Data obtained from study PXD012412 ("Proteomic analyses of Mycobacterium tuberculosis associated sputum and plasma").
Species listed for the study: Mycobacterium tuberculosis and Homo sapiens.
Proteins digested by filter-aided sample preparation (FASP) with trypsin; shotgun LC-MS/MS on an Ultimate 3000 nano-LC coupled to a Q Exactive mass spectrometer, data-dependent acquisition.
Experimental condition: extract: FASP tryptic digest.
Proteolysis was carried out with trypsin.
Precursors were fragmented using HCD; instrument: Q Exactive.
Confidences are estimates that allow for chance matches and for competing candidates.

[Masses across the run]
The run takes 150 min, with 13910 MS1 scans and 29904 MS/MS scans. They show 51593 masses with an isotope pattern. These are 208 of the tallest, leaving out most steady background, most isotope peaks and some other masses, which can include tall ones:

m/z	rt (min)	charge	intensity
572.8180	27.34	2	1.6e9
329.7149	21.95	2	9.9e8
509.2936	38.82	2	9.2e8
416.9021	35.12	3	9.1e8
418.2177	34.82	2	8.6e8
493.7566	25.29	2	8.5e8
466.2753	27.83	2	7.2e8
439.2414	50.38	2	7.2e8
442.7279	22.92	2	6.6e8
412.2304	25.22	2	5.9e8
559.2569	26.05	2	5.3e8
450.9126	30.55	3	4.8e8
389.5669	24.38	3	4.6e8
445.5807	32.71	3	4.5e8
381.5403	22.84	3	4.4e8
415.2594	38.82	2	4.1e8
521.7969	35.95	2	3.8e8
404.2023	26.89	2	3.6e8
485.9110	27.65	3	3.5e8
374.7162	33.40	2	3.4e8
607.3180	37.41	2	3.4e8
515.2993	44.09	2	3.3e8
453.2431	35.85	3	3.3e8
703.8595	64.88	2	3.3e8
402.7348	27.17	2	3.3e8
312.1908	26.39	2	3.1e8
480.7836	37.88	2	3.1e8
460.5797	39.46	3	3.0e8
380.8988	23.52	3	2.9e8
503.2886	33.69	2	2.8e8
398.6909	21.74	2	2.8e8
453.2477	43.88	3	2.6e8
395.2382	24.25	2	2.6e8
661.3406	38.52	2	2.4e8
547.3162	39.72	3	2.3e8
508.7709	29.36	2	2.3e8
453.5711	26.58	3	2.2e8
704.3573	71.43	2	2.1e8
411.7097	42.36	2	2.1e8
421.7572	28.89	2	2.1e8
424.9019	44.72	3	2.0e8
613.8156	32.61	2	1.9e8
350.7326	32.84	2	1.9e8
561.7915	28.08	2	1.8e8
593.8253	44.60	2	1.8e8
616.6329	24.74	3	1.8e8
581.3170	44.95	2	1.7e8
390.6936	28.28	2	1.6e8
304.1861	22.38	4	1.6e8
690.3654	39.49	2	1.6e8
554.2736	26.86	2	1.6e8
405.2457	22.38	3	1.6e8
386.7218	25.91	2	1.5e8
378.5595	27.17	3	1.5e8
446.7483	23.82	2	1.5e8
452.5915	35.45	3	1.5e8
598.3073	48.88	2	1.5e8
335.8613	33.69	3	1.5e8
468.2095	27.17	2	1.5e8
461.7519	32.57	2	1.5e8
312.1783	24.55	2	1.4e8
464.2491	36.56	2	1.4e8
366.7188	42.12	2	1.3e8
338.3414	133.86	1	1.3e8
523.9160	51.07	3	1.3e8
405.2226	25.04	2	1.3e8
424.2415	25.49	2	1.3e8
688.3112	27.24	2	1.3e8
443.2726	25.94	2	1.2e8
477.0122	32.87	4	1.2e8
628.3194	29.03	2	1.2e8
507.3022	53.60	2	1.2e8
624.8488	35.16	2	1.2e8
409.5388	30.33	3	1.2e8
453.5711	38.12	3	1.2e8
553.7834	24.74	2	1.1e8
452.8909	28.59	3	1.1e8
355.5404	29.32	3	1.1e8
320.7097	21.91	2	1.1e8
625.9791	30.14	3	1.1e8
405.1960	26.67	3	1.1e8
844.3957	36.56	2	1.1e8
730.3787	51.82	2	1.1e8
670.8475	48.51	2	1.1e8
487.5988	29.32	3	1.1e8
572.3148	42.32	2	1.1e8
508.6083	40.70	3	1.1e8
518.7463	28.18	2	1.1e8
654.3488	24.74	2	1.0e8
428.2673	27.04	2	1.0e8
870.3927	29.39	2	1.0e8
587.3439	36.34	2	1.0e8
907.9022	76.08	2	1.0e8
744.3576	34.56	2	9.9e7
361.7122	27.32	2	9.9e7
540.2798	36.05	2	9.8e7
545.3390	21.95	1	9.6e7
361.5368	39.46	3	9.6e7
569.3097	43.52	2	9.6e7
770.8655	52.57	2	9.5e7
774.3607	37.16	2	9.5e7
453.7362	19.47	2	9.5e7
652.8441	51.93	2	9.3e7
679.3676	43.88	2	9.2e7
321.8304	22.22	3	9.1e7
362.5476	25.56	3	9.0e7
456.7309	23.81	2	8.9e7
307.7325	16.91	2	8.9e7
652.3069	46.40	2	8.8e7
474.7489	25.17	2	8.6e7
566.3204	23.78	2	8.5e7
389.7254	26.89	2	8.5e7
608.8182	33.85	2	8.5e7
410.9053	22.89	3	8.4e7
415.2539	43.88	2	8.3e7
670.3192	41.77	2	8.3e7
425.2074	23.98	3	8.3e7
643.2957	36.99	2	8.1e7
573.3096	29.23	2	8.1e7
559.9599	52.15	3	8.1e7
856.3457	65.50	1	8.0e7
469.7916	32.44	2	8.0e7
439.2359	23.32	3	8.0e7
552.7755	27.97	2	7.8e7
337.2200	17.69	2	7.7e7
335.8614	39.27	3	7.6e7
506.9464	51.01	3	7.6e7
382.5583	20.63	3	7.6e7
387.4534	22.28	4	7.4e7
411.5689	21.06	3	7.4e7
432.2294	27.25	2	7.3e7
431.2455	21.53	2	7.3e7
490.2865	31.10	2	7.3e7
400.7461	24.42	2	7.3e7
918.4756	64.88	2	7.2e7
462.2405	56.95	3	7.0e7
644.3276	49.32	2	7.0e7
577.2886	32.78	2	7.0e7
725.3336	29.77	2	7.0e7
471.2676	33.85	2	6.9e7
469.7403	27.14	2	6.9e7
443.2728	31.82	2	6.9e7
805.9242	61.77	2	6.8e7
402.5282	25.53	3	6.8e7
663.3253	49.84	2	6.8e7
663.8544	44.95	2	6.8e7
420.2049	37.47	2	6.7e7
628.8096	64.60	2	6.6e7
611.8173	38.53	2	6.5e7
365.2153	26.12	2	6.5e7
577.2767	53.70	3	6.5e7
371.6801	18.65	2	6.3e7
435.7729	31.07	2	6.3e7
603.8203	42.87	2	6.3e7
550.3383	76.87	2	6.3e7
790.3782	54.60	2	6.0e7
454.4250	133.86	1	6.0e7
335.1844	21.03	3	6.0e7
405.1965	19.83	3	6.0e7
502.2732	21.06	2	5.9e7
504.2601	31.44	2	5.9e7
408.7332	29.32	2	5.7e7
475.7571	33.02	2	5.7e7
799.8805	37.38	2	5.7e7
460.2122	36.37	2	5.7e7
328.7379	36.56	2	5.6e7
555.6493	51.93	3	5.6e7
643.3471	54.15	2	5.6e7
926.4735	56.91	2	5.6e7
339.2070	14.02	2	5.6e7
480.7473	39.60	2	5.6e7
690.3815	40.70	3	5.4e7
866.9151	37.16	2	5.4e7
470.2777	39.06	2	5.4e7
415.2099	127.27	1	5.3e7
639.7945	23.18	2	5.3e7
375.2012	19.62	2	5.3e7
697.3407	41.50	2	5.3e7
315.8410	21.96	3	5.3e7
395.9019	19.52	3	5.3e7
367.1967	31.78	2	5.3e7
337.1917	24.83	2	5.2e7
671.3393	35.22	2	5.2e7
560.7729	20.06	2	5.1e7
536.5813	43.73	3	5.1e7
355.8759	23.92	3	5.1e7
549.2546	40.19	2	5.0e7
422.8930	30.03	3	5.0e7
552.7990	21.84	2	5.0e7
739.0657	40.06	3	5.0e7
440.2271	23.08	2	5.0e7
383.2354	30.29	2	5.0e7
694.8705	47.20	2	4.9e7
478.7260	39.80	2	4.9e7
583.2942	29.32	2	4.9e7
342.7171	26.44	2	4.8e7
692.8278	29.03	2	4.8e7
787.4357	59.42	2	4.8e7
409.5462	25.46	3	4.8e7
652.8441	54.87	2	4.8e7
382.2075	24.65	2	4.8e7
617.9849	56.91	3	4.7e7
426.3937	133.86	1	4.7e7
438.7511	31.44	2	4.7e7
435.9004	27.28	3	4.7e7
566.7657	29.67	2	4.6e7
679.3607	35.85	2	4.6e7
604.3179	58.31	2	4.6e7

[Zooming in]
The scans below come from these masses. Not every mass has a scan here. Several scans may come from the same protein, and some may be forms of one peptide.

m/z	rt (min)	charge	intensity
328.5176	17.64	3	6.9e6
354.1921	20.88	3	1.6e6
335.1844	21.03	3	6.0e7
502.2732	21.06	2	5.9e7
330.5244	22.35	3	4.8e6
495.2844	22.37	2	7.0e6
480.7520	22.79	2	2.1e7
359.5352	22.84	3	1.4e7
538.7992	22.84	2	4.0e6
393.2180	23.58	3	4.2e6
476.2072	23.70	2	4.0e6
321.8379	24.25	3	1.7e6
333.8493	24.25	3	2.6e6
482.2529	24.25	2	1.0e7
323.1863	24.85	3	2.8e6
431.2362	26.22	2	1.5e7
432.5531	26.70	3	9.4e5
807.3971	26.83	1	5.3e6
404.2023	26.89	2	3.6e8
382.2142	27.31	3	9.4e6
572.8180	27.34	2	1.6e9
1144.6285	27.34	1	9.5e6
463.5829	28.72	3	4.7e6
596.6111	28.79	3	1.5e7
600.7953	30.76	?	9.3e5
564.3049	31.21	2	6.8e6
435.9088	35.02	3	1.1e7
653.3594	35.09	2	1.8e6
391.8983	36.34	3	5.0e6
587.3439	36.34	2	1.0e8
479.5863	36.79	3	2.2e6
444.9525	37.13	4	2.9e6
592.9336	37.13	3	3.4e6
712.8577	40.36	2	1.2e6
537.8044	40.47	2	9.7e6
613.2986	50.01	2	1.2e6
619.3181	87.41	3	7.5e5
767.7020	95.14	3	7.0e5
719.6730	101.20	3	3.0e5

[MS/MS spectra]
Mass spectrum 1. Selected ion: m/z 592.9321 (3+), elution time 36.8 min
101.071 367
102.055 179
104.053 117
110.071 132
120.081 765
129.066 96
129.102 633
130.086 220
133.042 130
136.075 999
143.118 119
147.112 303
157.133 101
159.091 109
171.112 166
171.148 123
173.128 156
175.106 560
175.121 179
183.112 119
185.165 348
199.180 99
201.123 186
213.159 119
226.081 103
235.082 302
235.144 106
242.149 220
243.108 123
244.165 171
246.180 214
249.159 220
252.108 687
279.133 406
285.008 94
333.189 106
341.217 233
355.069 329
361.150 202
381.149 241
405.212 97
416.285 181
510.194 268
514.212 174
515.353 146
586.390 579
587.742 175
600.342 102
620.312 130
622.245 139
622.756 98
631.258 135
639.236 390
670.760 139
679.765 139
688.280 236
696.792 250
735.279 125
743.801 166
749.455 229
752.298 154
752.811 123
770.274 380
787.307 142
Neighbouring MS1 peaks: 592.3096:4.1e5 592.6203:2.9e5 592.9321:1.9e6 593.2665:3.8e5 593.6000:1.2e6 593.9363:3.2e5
Best candidate: NHEEEMKEFSNQVVG [99%]
Annotation:
175.106 y2+
252.108 b2+
381.149 b3+
510.194 b4+
639.236 b5+
770.274 b6+
514.212 b8++
587.742 b9++
631.258 b10++
688.280 b11++
752.298 b12++
235.082 b2-NH3+
622.245 b10-H2O++
622.756 b10-NH3++
679.765 b11-NH3++
743.801 b12-NH3++
405.212 internal KEF
101.071 immonium Q
102.055 immonium E
104.053 immonium M
110.071 immonium H
120.081 immonium F

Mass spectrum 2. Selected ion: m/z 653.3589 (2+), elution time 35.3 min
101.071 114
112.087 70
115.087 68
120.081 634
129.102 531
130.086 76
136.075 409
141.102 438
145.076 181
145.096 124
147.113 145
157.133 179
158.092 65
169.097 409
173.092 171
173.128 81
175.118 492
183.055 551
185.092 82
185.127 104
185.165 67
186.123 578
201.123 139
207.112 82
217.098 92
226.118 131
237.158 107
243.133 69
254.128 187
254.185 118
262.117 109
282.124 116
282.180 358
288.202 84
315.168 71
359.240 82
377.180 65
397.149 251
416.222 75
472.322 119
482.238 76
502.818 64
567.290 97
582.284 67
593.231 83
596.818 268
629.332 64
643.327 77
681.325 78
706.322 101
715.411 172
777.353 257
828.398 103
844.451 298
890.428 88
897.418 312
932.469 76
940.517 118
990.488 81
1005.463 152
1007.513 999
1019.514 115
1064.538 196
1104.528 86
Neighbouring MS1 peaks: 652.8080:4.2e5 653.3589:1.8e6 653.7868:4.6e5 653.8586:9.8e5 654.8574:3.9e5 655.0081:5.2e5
Best candidate: LK[Carbamidomethyl]YENELALR [70%]
Annotation:
175.118 y1+
288.202 y2+
359.240 y3+
472.322 y4+
715.411 y6+
844.451 y7+
1007.513 y8+
596.818 y9++
158.092 y1-NH3+
990.488 y8-NH3+
282.180 b2-NH3+
112.087 immonium R-NH3
136.075 immonium Y

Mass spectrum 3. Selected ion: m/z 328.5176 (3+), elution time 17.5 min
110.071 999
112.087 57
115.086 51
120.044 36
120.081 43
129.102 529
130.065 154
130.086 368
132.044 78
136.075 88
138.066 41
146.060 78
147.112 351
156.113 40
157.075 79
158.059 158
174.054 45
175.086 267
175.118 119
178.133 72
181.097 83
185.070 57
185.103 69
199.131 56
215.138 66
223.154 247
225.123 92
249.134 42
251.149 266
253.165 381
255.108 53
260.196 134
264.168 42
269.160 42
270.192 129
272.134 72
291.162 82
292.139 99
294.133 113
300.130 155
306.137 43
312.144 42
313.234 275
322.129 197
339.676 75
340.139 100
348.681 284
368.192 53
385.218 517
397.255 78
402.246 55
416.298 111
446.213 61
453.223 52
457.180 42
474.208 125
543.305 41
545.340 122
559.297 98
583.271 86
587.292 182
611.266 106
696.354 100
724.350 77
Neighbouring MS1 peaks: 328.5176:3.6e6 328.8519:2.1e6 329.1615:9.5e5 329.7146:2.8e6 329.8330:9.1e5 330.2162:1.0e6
Best candidate: IRDW[Oxidation]HLK [90%]
Annotation:
147.112 y1+
260.196 y2+
397.255 y3+
199.131 y3++
270.192 b2+
385.218 b3+
587.292 b4+
724.350 b5+
129.102 y1-H2O+
130.086 y1-NH3+
253.165 b2-NH3+
368.192 b3-NH3+
559.297 a4+
696.354 a5+
223.154 internal HL-CO
251.149 internal HL
272.134 internal RD
312.144 internal W[Oxidation]H-CO
340.139 internal W[Oxidation]H
453.223 internal W[Oxidation]HL
474.208 internal RDW[Oxidation]
611.266 internal RDW[Oxidation]H
110.071 immonium H
112.087 immonium R-NH3

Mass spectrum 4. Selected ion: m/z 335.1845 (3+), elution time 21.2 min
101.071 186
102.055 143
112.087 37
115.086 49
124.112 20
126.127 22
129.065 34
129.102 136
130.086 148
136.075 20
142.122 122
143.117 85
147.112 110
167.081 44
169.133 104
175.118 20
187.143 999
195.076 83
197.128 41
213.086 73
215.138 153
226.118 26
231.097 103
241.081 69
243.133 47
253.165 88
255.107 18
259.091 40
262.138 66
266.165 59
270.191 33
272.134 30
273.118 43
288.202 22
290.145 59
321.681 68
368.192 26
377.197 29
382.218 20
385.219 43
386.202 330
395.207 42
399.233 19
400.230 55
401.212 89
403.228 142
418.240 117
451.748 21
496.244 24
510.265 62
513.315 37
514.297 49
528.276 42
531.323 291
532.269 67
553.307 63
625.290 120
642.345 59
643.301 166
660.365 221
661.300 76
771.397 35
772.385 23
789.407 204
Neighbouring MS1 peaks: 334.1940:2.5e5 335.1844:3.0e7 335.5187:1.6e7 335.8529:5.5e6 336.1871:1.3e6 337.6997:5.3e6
Best candidate: TIEELRDK [99%]
Annotation:
147.112 y1+
262.138 y2+
418.240 y3+
531.323 y4+
266.165 y4++
660.365 y5+
789.407 y6+
395.207 y6++
451.748 y7++
215.138 b2+
129.102 y1-H2O+
130.086 y1-NH3+
400.230 y3-H2O+
401.212 y3-NH3+
513.315 y4-H2O+
514.297 y4-NH3+
321.681 y5-H2O++
771.397 y6-H2O+
772.385 y6-NH3+
386.202 y6-H2O++
197.128 b2-H2O+
187.143 a2+
231.097 internal EE-CO
241.081 internal EE-H2O
243.133 internal IE
259.091 internal EE
270.191 internal LR
272.134 internal RD
385.219 internal LRD
399.233 internal ELR
528.276 internal EELR
102.055 immonium E
112.087 immonium R-NH3

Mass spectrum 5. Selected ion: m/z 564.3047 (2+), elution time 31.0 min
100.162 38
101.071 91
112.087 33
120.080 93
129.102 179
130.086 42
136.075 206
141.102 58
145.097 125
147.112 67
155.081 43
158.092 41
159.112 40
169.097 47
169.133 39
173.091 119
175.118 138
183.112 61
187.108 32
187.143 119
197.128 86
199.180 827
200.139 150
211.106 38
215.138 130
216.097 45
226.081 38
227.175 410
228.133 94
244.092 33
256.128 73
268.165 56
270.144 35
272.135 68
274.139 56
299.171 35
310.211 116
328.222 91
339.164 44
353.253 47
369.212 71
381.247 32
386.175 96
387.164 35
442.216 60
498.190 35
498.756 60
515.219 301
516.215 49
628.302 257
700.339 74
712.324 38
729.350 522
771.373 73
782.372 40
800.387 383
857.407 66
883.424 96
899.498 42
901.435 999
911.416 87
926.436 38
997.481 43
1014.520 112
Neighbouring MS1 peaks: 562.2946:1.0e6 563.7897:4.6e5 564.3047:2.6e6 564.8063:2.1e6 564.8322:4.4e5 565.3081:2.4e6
Best candidate: ILTATIENN[Ammonia-loss]R [50%]; or ILTATIEN[Ammonia-loss]NR [25%]
Annotation for the first candidate:
175.118 y1+
272.135 y2+
386.175 y3+
515.219 y4+
628.302 y5+
729.350 y6+
800.387 y7+
901.435 y8+
1014.520 y9+
227.175 b2+
328.222 b3+
158.092 y1-NH3+
498.190 y4-NH3+
712.324 y6-NH3+
782.372 y7-H2O+
883.424 y8-H2O+
442.216 y8-H2O++
498.756 y9-H2O++
310.211 b3-H2O+
381.247 b4-H2O+
199.180 a2+
145.097 internal TA-CO
155.081 internal TA-H2O
173.091 internal TA
187.143 internal LT-CO
197.128 internal LT-H2O
215.138 internal LT
216.097 internal EN-CO
226.081 internal EN-H2O
244.092 internal EN
256.128 internal TAT-H2O
274.139 internal TAT
112.087 immonium R-NH3

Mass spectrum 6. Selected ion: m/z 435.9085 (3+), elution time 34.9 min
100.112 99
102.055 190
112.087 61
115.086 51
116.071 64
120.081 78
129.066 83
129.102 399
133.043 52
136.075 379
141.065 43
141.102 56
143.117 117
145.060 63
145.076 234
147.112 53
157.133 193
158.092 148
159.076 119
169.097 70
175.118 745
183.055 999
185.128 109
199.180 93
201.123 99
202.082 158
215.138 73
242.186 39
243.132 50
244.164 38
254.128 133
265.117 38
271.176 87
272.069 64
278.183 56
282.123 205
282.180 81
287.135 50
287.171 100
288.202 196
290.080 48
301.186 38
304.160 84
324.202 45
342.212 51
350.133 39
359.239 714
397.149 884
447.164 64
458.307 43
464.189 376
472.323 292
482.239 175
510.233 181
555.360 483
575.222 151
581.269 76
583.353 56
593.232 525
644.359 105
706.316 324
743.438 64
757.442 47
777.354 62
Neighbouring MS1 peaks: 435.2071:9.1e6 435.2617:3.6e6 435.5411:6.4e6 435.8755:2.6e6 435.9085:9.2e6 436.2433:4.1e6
Best candidate: LKYE[Carbamidomethyl]NELALR [35%]; or [Carbamidomethyl]-LKYENELALR [20%]; or LK[Carbamidomethyl]YENELALR [10%]
Annotation for the first candidate:
175.118 y1+
288.202 y2+
359.239 y3+
472.323 y4+
301.186 y5++
242.186 b2+
158.092 y1-NH3+
271.176 y2-NH3+
342.212 y3-NH3+
583.353 y5-H2O+
102.055 immonium E
112.087 immonium R-NH3
136.075 immonium Y

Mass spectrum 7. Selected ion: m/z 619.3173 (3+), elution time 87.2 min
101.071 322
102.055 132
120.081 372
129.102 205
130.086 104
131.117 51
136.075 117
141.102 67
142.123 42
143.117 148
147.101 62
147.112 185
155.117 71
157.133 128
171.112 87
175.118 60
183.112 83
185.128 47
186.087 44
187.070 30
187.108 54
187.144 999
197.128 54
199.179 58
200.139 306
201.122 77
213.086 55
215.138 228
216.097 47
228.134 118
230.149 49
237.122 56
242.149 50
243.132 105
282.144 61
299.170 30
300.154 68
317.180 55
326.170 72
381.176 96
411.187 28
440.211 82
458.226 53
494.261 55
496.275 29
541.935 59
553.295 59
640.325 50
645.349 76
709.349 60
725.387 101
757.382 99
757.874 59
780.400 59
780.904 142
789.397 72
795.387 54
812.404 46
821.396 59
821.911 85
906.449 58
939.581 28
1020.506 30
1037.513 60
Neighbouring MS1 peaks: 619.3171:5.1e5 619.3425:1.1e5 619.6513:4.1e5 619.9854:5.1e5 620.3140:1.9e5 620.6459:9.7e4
Best candidate: TLQGLEIELQSQLSM[Oxidation]K, carrying a sodium ion in place of a proton (+21.982 Da) at an undetermined site [20%]; or TIQGLEIELQSQLSM[Oxidation]K with a sodium ion in place of a proton (+21.982 Da); the site is not settled [20%]
Annotation for the first candidate:
147.112 y1+
381.176 y3+
494.261 y4+
709.349 y6+
757.382 y13++
821.396 y14++
215.138 b2+
906.449 b8+
129.102 y1-H2O+
130.086 y1-NH3+
230.149 y2-CH4SO+
317.180 y3-CH4SO+
645.349 y6-CH4SO+
812.404 y14-H2O++
197.128 b2-H2O+
326.170 b3-NH3+
496.275 b5-NH3+
187.144 a2+
299.170 internal LQG
101.071 immonium Q
102.055 immonium E

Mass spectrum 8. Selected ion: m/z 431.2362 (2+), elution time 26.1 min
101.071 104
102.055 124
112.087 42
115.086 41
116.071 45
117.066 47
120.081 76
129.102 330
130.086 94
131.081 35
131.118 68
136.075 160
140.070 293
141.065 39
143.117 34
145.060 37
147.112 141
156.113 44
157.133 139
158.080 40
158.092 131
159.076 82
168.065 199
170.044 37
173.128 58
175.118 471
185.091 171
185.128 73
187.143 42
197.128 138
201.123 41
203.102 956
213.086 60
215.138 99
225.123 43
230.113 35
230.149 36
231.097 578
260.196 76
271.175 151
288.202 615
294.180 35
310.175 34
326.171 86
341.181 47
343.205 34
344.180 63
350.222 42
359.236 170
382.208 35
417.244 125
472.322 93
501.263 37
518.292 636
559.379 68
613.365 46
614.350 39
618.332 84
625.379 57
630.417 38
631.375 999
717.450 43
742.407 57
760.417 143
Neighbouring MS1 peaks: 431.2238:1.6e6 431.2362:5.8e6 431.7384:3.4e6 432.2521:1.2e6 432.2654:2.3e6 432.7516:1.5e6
Best candidate: TEITELR [99%]
Annotation:
175.118 y1+
288.202 y2+
417.244 y3+
518.292 y4+
631.375 y5+
760.417 y6+
231.097 b2+
344.180 b3+
158.092 y1-NH3+
271.175 y2-NH3+
501.263 y4-NH3+
613.365 y5-H2O+
614.350 y5-NH3+
742.407 y6-H2O+
213.086 b2-H2O+
326.171 b3-H2O+
203.102 a2+
187.143 internal IT-CO
197.128 internal IT-H2O
215.138 internal IT
102.055 immonium E
112.087 immonium R-NH3

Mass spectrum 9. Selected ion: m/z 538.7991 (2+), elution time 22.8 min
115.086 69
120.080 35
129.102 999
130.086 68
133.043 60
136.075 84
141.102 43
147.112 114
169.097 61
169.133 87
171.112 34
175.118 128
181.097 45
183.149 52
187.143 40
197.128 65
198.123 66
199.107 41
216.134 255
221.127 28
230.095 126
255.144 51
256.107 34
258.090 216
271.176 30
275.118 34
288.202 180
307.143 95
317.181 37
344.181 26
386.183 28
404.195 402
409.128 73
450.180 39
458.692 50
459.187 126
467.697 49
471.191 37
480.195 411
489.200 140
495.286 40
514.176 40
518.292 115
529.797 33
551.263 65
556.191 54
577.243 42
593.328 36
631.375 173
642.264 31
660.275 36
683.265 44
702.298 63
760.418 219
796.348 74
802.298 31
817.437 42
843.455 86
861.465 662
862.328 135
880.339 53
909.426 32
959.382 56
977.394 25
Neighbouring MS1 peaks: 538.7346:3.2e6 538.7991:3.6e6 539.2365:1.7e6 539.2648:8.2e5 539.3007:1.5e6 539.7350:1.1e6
Relative to scan 8, this peptide measures about 215.13 Da heavier. Shared peaks include scan 8's y1+, y2+, y4+, y5+ and y6+.
Best candidate: SKTEITELR [99%]
Annotation:
175.118 y1+
288.202 y2+
518.292 y4+
631.375 y5+
760.418 y6+
861.465 y7+
495.286 y8++
216.134 b2+
317.181 b3+
271.176 y2-NH3+
843.455 y7-H2O+
198.123 b2-H2O+
199.107 b2-NH3+
529.797 p-H2O++
344.181 internal TEI

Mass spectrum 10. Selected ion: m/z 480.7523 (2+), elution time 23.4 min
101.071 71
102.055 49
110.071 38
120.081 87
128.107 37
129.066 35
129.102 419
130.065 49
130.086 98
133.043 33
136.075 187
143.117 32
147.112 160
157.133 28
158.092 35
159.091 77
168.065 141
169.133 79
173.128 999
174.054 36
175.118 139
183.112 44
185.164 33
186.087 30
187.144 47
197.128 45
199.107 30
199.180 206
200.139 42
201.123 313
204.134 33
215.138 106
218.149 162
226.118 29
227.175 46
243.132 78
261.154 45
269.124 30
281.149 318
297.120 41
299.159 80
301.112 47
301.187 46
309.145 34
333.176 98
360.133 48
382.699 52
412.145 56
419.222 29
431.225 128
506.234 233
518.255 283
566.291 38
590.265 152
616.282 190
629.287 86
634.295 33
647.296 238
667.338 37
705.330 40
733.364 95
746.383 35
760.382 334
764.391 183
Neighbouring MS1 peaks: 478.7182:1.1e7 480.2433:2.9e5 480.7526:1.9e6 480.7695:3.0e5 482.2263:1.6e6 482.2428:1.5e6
Best candidate: SLLEGQDAK [99%]
Annotation:
147.112 y1+
218.149 y2+
333.176 y3+
518.255 y5+
647.296 y6+
760.382 y7+
201.123 b2+
129.102 y1-H2O+
130.086 y1-NH3+
200.139 y2-H2O+
629.287 y6-H2O+
183.112 b2-H2O+
173.128 a2+
301.112 internal GQD
101.071 immonium Q
102.055 immonium E

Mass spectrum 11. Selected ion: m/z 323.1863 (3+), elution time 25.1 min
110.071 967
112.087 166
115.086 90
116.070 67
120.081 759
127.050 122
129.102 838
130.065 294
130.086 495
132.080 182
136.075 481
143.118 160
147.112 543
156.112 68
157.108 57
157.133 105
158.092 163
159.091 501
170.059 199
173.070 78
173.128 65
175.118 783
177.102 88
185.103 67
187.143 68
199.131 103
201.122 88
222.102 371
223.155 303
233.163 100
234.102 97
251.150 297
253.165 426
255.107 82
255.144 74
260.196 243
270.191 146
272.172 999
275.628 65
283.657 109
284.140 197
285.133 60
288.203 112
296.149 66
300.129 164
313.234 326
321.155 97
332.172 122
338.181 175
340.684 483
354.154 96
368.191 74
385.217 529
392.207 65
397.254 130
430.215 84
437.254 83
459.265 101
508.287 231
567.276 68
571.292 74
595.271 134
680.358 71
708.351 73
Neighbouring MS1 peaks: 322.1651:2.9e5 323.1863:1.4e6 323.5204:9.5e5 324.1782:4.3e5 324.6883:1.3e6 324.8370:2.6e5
Against scan 3, this peptide measures about 15.99 Da lighter. Shared peaks include scan 3's b2+, b3+, y1+, y2+, y3+ and y3++. Moved by the same mass: that scan's b4+ to 571.292, b5+ to 708.351.
Best candidate: IRDWHLK [99%]
Annotation:
147.112 y1+
260.196 y2+
397.254 y3+
199.131 y3++
270.191 b2+
385.217 b3+
571.292 b4+
708.351 b5+
129.102 y1-H2O+
130.086 y1-NH3+
283.657 y4-NH3++
253.165 b2-NH3+
368.191 b3-NH3+
680.358 a5+
595.271 internal RDWH
110.071 immonium H
112.087 immonium R-NH3
159.091 immonium W

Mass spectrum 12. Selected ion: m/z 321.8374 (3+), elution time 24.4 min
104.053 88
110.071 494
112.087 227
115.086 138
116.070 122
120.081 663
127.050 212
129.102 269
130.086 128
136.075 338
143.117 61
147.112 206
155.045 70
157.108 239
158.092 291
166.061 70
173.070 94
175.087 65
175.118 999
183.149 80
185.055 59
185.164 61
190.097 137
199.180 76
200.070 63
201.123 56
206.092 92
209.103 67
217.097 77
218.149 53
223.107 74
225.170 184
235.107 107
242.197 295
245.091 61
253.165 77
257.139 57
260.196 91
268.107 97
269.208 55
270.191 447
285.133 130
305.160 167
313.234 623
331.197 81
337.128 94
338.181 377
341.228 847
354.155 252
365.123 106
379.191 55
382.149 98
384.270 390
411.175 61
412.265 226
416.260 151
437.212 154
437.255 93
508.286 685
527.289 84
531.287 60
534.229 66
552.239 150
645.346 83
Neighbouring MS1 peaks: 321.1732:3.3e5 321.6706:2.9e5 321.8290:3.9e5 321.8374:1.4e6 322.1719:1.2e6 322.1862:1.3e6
Best candidate: RLAADDFR [98%]
Annotation:
175.118 y1+
437.212 y3+
552.239 y4+
270.191 b2+
341.228 b3+
412.265 b4+
527.289 b5+
157.108 y1-H2O+
158.092 y1-NH3+
305.160 y2-NH3+
534.229 y4-H2O+
268.107 y4-NH3++
253.165 b2-NH3+
242.197 a2+
313.234 a3+
384.270 a4+
112.087 immonium R-NH3
120.081 immonium F

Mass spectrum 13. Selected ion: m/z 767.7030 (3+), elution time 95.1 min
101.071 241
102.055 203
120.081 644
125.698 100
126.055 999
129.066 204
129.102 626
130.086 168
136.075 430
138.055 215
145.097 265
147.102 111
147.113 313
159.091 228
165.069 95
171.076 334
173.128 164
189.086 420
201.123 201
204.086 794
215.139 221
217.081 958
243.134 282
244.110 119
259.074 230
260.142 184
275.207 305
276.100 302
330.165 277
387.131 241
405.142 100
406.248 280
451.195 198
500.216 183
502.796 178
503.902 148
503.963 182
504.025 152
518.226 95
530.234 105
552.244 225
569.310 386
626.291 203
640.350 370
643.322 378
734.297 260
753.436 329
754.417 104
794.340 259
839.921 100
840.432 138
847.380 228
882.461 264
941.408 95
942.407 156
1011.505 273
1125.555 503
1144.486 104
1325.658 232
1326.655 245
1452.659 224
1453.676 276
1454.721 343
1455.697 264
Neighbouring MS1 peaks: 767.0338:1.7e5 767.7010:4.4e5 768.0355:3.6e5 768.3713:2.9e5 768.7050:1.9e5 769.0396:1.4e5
Best candidate: TDLEM[Oxidation]QIESLNEELAYMKK [99%]
Annotation:
147.113 y1+
275.207 y2+
406.248 y3+
569.310 y4+
640.350 y5+
753.436 y6+
882.461 y7+
1011.505 y8+
1125.555 y9+
1325.658 y11+
1454.721 y12+
217.081 b2+
330.165 b3+
734.297 b6+
847.380 b7+
129.102 y1-H2O+
130.086 y1-NH3+
839.921 y14-NH3++
189.086 a2+
387.131 internal EM[Oxidation]Q-H2O
405.142 internal EM[Oxidation]Q
518.226 internal LEM[Oxidation]Q
101.071 immonium Q
102.055 immonium E
136.075 immonium Y
1326.655 y11+ M+1

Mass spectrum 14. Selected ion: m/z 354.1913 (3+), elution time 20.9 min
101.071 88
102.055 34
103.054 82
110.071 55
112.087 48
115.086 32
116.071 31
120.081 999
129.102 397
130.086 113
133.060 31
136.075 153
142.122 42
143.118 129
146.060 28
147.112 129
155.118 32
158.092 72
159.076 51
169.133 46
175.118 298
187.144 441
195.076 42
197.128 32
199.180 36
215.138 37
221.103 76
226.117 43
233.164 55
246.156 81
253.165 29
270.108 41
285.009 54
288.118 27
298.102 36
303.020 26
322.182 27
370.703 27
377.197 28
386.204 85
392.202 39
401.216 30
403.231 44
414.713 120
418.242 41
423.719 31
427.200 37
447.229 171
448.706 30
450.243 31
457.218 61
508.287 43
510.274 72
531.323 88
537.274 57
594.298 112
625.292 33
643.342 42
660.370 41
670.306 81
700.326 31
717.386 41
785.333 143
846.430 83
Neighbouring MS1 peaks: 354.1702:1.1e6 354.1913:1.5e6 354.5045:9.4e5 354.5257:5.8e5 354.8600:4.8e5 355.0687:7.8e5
Best candidate: unknown

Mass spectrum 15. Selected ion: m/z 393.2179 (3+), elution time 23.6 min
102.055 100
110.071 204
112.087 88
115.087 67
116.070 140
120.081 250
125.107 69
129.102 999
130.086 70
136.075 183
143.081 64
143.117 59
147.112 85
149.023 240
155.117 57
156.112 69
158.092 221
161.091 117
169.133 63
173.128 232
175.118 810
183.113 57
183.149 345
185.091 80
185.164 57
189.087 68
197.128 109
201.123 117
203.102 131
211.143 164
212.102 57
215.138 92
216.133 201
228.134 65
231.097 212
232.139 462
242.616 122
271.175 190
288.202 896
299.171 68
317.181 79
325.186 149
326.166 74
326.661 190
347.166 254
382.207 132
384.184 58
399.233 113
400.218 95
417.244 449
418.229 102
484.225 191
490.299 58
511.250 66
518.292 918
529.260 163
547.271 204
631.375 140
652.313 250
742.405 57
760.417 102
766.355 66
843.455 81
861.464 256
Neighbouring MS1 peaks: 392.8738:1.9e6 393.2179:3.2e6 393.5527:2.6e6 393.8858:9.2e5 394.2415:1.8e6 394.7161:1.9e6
Relative to scan 9, the neutral mass is about 101.05 Da heavier. Recurring here: that scan's y1+, y2+, y4+, y5+, y6+ and y7+. Shifted by that mass: scan 9's b2+ to 317.181 (b3+ here), b3+ to 418.229 (b4+ here).
Best candidate: TSKTEITELR [99%]
Annotation:
175.118 y1+
288.202 y2+
417.244 y3+
518.292 y4+
631.375 y5+
760.417 y6+
861.464 y7+
189.087 b2+
317.181 b3+
418.229 b4+
547.271 b5+
158.092 y1-NH3+
271.175 y2-NH3+
399.233 y3-H2O+
742.405 y6-H2O+
843.455 y7-H2O+
299.171 b3-H2O+
400.218 b4-H2O+
529.260 b5-H2O+
161.091 a2+
197.128 internal IT-H2O
203.102 internal TE-CO
215.138 internal IT
216.133 internal SK
231.097 internal TE
102.055 immonium E
112.087 immonium R-NH3

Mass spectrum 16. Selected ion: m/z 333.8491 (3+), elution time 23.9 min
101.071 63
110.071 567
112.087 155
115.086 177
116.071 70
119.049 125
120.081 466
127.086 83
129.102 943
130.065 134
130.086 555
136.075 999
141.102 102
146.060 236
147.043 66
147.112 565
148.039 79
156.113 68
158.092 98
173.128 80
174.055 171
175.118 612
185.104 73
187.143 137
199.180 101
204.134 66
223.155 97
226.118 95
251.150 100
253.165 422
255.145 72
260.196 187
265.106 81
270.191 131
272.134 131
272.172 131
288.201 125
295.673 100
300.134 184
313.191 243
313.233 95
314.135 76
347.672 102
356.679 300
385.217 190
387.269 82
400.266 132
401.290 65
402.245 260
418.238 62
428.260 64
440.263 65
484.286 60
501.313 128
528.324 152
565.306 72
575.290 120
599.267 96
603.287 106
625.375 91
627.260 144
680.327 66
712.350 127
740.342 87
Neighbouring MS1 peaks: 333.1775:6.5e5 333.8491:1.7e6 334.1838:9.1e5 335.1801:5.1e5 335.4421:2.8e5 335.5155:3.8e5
Compared with scan 11, this peptide measures about 31.99 Da heavier. Shared peaks include that scan's b2+, b3+, y1+ and y2+. Moved by the same mass: that scan's b4+ to 603.287, b5+ to 740.342.
Best candidate: IRDW[Dioxidation]HLK [90%]
Annotation:
147.112 y1+
260.196 y2+
270.191 b2+
385.217 b3+
603.287 b4+
740.342 b5+
129.102 y1-H2O+
130.086 y1-NH3+
253.165 b2-NH3+
127.086 b2-NH3++
575.290 a4+
712.350 a5+
627.260 internal RDW[Dioxidation]H
110.071 immonium H
112.087 immonium R-NH3

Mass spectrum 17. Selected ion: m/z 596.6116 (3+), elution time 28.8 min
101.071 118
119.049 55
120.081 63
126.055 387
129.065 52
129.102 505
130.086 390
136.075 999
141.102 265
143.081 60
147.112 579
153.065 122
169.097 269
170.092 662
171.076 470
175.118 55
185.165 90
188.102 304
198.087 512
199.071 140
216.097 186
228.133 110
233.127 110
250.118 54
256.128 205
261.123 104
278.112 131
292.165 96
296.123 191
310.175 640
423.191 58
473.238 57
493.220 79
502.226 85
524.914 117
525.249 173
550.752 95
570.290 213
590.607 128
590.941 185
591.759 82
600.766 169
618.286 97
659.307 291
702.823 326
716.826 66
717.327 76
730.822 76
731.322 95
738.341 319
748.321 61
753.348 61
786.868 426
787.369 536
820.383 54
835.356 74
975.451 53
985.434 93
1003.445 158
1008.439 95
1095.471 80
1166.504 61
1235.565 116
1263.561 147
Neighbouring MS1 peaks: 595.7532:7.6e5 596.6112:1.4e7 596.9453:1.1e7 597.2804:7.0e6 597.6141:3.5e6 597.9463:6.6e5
Best candidate: QSPASPERDYSPYYK [99%]
Annotation:
147.112 y1+
310.175 y2+
473.238 y3+
570.290 y4+
820.383 y6+
659.307 y10++
702.823 y11++
738.341 y12++
786.868 y13++
524.914 y13+++
216.097 b2+
129.102 y1-H2O+
130.086 y1-NH3+
292.165 y2-H2O+
198.087 b2-H2O+
199.071 b2-NH3+
296.123 b3-NH3+
600.766 b11-H2O++
730.822 b13-H2O++
731.322 b13-NH3++
101.071 a1+
188.102 a2+
590.607 p-H2O+++
590.941 p-NH3+++
141.102 internal PA-CO
169.097 internal PA
233.127 internal PY-CO
256.128 internal SPA
261.123 internal PY
748.321 internal PERDYS
136.075 immonium Y
525.249 y13+++ M+1
787.369 y13++ M+1

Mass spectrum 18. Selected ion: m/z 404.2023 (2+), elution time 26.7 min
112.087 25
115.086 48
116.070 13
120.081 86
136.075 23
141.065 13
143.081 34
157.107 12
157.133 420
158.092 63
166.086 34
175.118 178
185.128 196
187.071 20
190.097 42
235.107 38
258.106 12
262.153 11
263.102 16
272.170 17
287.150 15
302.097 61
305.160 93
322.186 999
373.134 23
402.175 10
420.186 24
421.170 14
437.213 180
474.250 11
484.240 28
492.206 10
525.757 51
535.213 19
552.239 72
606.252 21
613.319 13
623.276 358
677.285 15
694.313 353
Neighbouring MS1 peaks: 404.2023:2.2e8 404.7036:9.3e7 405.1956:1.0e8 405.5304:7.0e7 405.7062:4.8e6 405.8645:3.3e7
Compared with scan 12, this peptide measures about 156.10 Da lighter. Recurring here: scan 12's y1+, y3+ and y4+. Shifted by that mass: that scan's b3+ to 185.128 (b2+ here).
Best candidate: LAADDFR [99%]
Annotation:
175.118 y1+
322.186 y2+
437.213 y3+
552.239 y4+
623.276 y5+
694.313 y6+
185.128 b2+
157.107 y1-H2O+
158.092 y1-NH3+
305.160 y2-NH3+
420.186 y3-NH3+
535.213 y4-NH3+
606.252 y5-NH3+
677.285 y6-NH3+
157.133 a2+
115.086 internal AA-CO
143.081 internal AA
187.071 internal AD
235.107 internal DF-CO
258.106 internal AAD
263.102 internal DF
302.097 internal ADD
373.134 internal AADD
112.087 immonium R-NH3
120.081 immonium F

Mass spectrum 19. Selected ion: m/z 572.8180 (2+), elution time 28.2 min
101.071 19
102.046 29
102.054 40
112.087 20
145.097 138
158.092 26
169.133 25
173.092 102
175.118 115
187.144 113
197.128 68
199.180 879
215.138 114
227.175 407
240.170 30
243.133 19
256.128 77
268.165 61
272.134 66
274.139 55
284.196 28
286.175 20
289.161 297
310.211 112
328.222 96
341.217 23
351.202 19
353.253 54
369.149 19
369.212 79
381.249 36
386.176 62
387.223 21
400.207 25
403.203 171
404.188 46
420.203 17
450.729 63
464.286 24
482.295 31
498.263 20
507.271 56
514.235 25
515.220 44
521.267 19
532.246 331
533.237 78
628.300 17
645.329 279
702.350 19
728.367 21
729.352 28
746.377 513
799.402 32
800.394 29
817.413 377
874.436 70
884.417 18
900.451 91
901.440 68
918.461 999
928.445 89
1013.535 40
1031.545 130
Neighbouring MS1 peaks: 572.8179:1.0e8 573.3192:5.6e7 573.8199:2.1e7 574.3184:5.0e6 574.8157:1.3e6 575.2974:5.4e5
Best candidate: ILTATIENNR [99%]
Annotation:
175.118 y1+
289.161 y2+
403.203 y3+
532.246 y4+
645.329 y5+
746.377 y6+
817.413 y7+
918.461 y8+
1031.545 y9+
227.175 b2+
328.222 b3+
158.092 y1-NH3+
272.134 y2-NH3+
386.176 y3-NH3+
514.235 y4-H2O+
515.220 y4-NH3+
628.300 y5-NH3+
728.367 y6-H2O+
729.352 y6-NH3+
799.402 y7-H2O+
800.394 y7-NH3+
400.207 y7-H2O++
900.451 y8-H2O+
901.440 y8-NH3+
450.729 y8-H2O++
1013.535 y9-H2O+
507.271 y9-H2O++
310.211 b3-H2O+
381.249 b4-H2O+
482.295 b5-H2O+
199.180 a2+
145.097 internal TA-CO
173.092 internal TA
187.144 internal LT-CO
197.128 internal LT-H2O
215.138 internal LT
243.133 internal IE
256.128 internal TAT-H2O
268.165 internal LTA-H2O
274.139 internal TAT
286.175 internal LTA
387.223 internal LTAT
102.054 immonium E
112.087 immonium R-NH3

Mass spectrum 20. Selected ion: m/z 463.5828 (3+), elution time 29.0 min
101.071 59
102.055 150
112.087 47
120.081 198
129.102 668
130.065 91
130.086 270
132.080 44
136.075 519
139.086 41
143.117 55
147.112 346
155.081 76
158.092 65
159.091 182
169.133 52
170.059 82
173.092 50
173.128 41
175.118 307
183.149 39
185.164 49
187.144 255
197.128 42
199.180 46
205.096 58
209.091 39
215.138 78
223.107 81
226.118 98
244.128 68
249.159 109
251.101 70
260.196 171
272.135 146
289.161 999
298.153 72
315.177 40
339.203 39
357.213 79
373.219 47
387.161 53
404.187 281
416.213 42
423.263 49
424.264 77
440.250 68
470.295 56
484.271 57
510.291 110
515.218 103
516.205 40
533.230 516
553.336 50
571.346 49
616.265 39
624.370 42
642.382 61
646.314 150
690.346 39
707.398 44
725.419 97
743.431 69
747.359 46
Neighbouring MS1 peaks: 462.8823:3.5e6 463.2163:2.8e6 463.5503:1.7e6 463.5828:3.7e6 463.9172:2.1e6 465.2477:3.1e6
Best candidate: DKILTATIEN[Deamidated]NR [98%]
Annotation:
175.118 y1+
289.161 y2+
404.187 y3+
533.230 y4+
646.314 y5+
747.359 y6+
244.128 b2+
357.213 b3+
470.295 b4+
571.346 b5+
642.382 b6+
743.431 b7+
158.092 y1-NH3+
272.135 y2-NH3+
387.161 y3-NH3+
515.218 y4-H2O+
516.205 y4-NH3+
226.118 b2-H2O+
339.203 b3-H2O+
553.336 b5-H2O+
624.370 b6-H2O+
725.419 b7-H2O+
484.271 b9-H2O++
155.081 internal TA-H2O
173.092 internal TA
187.144 internal LT-CO
197.128 internal LT-H2O
215.138 internal LT
102.055 immonium E
112.087 immonium R-NH3

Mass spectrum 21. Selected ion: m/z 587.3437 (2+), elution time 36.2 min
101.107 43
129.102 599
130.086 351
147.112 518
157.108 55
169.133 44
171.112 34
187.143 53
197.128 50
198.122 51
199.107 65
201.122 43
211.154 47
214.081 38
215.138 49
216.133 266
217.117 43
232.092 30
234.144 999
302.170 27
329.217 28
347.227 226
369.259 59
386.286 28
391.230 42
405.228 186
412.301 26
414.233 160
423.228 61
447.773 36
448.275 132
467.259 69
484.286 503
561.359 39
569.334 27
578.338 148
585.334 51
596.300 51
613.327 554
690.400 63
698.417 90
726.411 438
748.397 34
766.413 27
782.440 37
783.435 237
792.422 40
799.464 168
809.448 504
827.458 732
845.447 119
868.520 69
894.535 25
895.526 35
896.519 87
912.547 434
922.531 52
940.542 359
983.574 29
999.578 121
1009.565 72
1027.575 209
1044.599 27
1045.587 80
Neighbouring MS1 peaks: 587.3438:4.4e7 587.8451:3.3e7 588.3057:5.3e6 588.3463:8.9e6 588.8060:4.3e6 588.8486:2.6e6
Best candidate: RVLDELTLSK [99%]
Annotation:
147.112 y1+
234.144 y2+
347.227 y3+
448.275 y4+
561.359 y5+
690.400 y6+
369.259 b3+
484.286 b4+
613.327 b5+
726.411 b6+
827.458 b7+
414.233 b7++
940.542 b8+
1027.575 b9+
129.102 y1-H2O+
130.086 y1-NH3+
216.133 y2-H2O+
217.117 y2-NH3+
329.217 y3-H2O+
467.259 b4-NH3+
596.300 b5-NH3+
809.448 b7-H2O+
405.228 b7-H2O++
922.531 b8-H2O+
1009.565 b9-H2O+
585.334 a5+
698.417 a6+
799.464 a7+
912.547 a8+
999.578 a9+
578.338 p-H2O++
187.143 internal LT-CO
197.128 internal LT-H2O
201.122 internal LS
215.138 internal LT
302.170 internal TLS
101.107 immonium K

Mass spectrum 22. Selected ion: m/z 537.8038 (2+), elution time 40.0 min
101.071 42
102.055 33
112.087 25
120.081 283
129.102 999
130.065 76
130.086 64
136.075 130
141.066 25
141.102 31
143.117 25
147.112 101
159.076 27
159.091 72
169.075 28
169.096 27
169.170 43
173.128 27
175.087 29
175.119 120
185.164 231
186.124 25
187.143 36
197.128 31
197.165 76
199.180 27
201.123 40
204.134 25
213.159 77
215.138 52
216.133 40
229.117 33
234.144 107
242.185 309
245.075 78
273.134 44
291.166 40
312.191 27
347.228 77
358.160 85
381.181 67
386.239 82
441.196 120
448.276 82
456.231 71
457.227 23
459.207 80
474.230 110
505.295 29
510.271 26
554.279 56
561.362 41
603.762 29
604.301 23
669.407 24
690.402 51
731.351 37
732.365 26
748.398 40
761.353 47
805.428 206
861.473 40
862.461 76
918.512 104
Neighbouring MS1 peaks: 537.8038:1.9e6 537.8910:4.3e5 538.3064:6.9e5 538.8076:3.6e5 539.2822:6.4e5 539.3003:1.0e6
Relative to scan 21, the neutral mass is about 99.08 Da lighter. Shared peaks include that scan's y1+, y2+, y3+, y4+, y5+ and y6+.
Best candidate: [Carbamidomethyl]-VLDELTLSK [75%]
Annotation:
147.112 y1+
234.144 y2+
347.228 y3+
448.276 y4+
561.362 y5+
690.402 y6+
805.428 y7+
918.512 y8+
130.086 y1-NH3+
216.133 y2-H2O+
129.102 a1+
242.185 a2+
173.128 internal LS-CO
187.143 internal LT-CO
197.128 internal LT-H2O
201.123 internal LS
215.138 internal LT
229.117 internal LD
245.075 internal DE
358.160 internal LDE
459.207 internal DELT
102.055 immonium E

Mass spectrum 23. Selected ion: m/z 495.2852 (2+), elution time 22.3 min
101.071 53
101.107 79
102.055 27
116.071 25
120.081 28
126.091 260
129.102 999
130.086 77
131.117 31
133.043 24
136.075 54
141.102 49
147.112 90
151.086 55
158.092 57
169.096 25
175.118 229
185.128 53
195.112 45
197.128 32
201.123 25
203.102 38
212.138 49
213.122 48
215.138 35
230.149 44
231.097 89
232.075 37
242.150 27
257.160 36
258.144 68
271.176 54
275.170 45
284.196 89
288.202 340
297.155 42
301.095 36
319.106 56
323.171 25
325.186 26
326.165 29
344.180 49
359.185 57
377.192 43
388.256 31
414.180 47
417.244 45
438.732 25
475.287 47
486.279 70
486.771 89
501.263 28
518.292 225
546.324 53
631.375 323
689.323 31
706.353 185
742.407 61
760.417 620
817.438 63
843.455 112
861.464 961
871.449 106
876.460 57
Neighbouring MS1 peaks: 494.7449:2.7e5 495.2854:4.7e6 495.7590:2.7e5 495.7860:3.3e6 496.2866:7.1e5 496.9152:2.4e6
Against scan 9, the neutral mass is about 87.03 Da lighter. Recurring here: scan 9's y1+, y2+, y4+, y5+, y6+ and y7+. Moved by the same mass: scan 9's b3+ to 230.149 (b2+ here).
Best candidate: KTEITELR [99%]
Annotation:
175.118 y1+
288.202 y2+
417.244 y3+
518.292 y4+
631.375 y5+
760.417 y6+
861.464 y7+
230.149 b2+
158.092 y1-NH3+
271.176 y2-NH3+
501.263 y4-NH3+
742.407 y6-H2O+
843.455 y7-H2O+
212.138 b2-H2O+
213.122 b2-NH3+
101.107 a1+
486.279 p-H2O++
486.771 p-NH3++
197.128 internal IT-H2O
203.102 internal TE-CO
215.138 internal IT
231.097 internal TE
344.180 internal TEI
102.055 immonium E

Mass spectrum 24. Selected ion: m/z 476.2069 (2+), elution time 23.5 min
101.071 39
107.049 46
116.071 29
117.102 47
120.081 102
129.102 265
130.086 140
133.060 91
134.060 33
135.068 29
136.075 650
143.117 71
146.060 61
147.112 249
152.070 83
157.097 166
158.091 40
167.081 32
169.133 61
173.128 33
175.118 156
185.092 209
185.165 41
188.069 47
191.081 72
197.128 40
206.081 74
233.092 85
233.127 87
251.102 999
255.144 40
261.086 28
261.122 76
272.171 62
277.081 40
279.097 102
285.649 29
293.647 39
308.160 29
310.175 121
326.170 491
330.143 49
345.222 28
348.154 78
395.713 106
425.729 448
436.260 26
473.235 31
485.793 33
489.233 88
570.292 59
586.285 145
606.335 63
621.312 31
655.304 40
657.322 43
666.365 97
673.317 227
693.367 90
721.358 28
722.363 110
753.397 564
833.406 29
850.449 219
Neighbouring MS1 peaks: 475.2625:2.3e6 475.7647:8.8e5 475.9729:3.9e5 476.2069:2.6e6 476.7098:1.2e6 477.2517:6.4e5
Against scan 17, the neutral mass is about 836.41 Da lighter. The peaks in common include that scan's y1+, y2+ and y3+.
Best candidate: DYSP[Oxidation]YYK [55%]
Annotation:
147.112 y1+
310.175 y2+
473.235 y3+
586.285 y4+
293.647 y4++
673.317 y5+
279.097 b2+
129.102 y1-H2O+
130.086 y1-NH3+
655.304 y5-H2O+
261.086 b2-H2O+
251.102 a2+
136.075 immonium Y

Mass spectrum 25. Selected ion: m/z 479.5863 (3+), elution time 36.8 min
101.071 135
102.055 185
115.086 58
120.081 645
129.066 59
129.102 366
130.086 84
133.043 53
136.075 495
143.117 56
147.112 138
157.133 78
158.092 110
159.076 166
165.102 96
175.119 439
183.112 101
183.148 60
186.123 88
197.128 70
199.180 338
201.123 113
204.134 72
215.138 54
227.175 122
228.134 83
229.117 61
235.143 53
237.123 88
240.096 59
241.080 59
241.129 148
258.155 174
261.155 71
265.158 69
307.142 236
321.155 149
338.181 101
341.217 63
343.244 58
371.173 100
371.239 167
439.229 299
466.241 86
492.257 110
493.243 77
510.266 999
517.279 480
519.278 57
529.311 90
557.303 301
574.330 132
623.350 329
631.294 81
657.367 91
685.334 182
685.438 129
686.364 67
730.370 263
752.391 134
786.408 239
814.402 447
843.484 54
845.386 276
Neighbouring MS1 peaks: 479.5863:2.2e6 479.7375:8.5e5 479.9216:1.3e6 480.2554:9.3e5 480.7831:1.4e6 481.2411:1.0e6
Best candidate: TRLE[Carbamidomethyl]QEIATYR [90%]
Annotation:
175.119 y1+
338.181 y2+
439.229 y3+
510.266 y4+
623.350 y5+
752.391 y6+
258.155 b2+
371.239 b3+
186.123 b3++
557.303 b4+
814.402 b6+
158.092 y1-NH3+
321.155 y2-NH3+
492.257 y4-H2O+
493.243 y4-NH3+
241.129 b2-NH3+
343.244 a3+
529.311 a4+
786.408 a6+
101.071 immonium Q
102.055 immonium E
136.075 immonium Y

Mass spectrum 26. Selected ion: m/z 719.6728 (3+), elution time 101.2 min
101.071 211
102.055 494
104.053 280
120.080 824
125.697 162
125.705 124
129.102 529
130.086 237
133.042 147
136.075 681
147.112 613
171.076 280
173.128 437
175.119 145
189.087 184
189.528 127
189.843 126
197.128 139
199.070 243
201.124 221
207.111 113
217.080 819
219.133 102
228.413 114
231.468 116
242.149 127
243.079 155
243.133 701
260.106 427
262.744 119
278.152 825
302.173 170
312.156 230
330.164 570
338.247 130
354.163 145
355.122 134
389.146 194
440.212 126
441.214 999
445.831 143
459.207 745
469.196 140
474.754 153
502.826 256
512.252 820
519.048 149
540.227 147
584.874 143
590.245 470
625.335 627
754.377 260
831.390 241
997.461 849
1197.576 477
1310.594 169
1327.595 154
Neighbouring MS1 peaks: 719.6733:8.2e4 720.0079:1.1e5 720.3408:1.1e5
Compared with scan 13, this peptide measures about 144.09 Da lighter. Shared peaks include scan 13's b2+, b3+ and y1+.
Best candidate: TDLEMQIESLNEELAYMK [99%]
Annotation:
147.112 y1+
278.152 y2+
441.214 y3+
512.252 y4+
625.335 y5+
754.377 y6+
997.461 y8+
1197.576 y10+
217.080 b2+
330.164 b3+
459.207 b4+
590.245 b5+
831.390 b7+
129.102 y1-H2O+
130.086 y1-NH3+
199.070 b2-H2O+
312.156 b3-H2O+
189.087 a2+
302.173 a3+
173.128 internal SL-CO
201.124 internal SL
242.149 internal QI
243.133 internal LE
260.106 internal MQ
389.146 internal EMQ
101.071 immonium Q
102.055 immonium E
104.053 immonium M
136.075 immonium Y

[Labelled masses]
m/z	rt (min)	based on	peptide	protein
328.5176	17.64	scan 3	IRDW[Oxidation]HLK	KRT13 (or a close relative), a contaminant
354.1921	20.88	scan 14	unlabelled	-
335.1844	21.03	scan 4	TIEELRDK	KRT13 (or a close relative), a contaminant
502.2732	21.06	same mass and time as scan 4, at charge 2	TIEELRDK	KRT13 (or a close relative), a contaminant
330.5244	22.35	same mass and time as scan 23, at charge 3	KTEITELR	KRT13 (or a close relative), a contaminant
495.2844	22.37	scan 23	KTEITELR	KRT13 (or a close relative), a contaminant
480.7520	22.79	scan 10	SLLEGQDAK	KRT13 (or a close relative), a contaminant
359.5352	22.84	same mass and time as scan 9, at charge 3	SKTEITELR	KRT13 (or a close relative), a contaminant
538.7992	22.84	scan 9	SKTEITELR	KRT13 (or a close relative), a contaminant
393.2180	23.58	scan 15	TSKTEITELR	KRT13 (or a close relative), a contaminant
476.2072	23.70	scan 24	DYSP[Oxidation]YYK (uncertain)	KRT13 (or a close relative), a contaminant, if the peptide is right
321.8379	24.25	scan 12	RLAADDFR	KRT13 (or a close relative), a contaminant
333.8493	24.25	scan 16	IRDW[Dioxidation]HLK	KRT13 (or a close relative), a contaminant
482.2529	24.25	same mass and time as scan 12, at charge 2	RLAADDFR	KRT13 (or a close relative), a contaminant
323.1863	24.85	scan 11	IRDWHLK	KRT13 (or a close relative), a contaminant
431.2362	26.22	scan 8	TEITELR	KRT13 (or a close relative), a contaminant
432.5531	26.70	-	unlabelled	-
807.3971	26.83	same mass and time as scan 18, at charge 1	LAADDFR	KRT13 (or a close relative), a contaminant
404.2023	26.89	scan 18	LAADDFR	KRT13 (or a close relative), a contaminant
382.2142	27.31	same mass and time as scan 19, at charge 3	ILTATIENNR	KRT13 (or a close relative), a contaminant
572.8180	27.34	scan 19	ILTATIENNR	KRT13 (or a close relative), a contaminant
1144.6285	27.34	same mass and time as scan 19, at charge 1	ILTATIENNR	KRT13 (or a close relative), a contaminant
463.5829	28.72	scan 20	DKILTATIEN[Deamidated]NR	KRT13 (or a close relative), a contaminant
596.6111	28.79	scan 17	QSPASPERDYSPYYK	KRT13 (or a close relative), a contaminant
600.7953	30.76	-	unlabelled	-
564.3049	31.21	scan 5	ILTATIENN[Ammonia-loss]R (only a guess)	KRT13 (or a close relative), a contaminant, if the peptide is right
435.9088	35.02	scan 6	LKYE[Carbamidomethyl]NELALR (only a guess)	KRT13 (or a close relative), a contaminant, if the peptide is right
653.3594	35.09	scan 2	LK[Carbamidomethyl]YENELALR (uncertain)	KRT13 (or a close relative), a contaminant, if the peptide is right
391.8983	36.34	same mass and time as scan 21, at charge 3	RVLDELTLSK	KRT13 (or a close relative), a contaminant
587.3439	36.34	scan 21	RVLDELTLSK	KRT13 (or a close relative), a contaminant
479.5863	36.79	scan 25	TRLE[Carbamidomethyl]QEIATYR	KRT13 (or a close relative), a contaminant
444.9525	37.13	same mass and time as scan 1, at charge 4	NHEEEMKEFSNQVVG	KRT13 (or a close relative), a contaminant
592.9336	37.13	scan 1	NHEEEMKEFSNQVVG	KRT13 (or a close relative), a contaminant
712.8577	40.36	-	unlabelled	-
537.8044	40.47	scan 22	[Carbamidomethyl]-VLDELTLSK (uncertain)	KRT13 (or a close relative), a contaminant, if the peptide is right
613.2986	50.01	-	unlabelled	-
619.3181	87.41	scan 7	TLQGLEIELQSQLSM[Oxidation]K + a sodium ion in place of a proton (+21.982 Da) (site open) (only a guess)	KRT13 (or a close relative), a contaminant, if the peptide is right
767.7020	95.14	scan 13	TDLEM[Oxidation]QIESLNEELAYMKK	KRT13 (or a close relative), a contaminant
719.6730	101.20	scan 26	TDLEMQIESLNEELAYMK	KRT13 (or a close relative), a contaminant

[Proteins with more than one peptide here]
- Scans 1, 3, 4, 8, 9, 10, 11, 12, 13, 15, 16, 17, 18, 19, 20, 21, 23, 25 and 26: 17 peptides of Keratin, type I cytoskeletal 13 (KRT13, P13646), a common contaminant. These scans cover residues 136-175, 184-191, 213-256, 316-325 and 396-415 of its 458 residues. 7 of the peptides could also come from a close relative. Scans 2, 5, 6, 7, 22 and 24 may belong here too.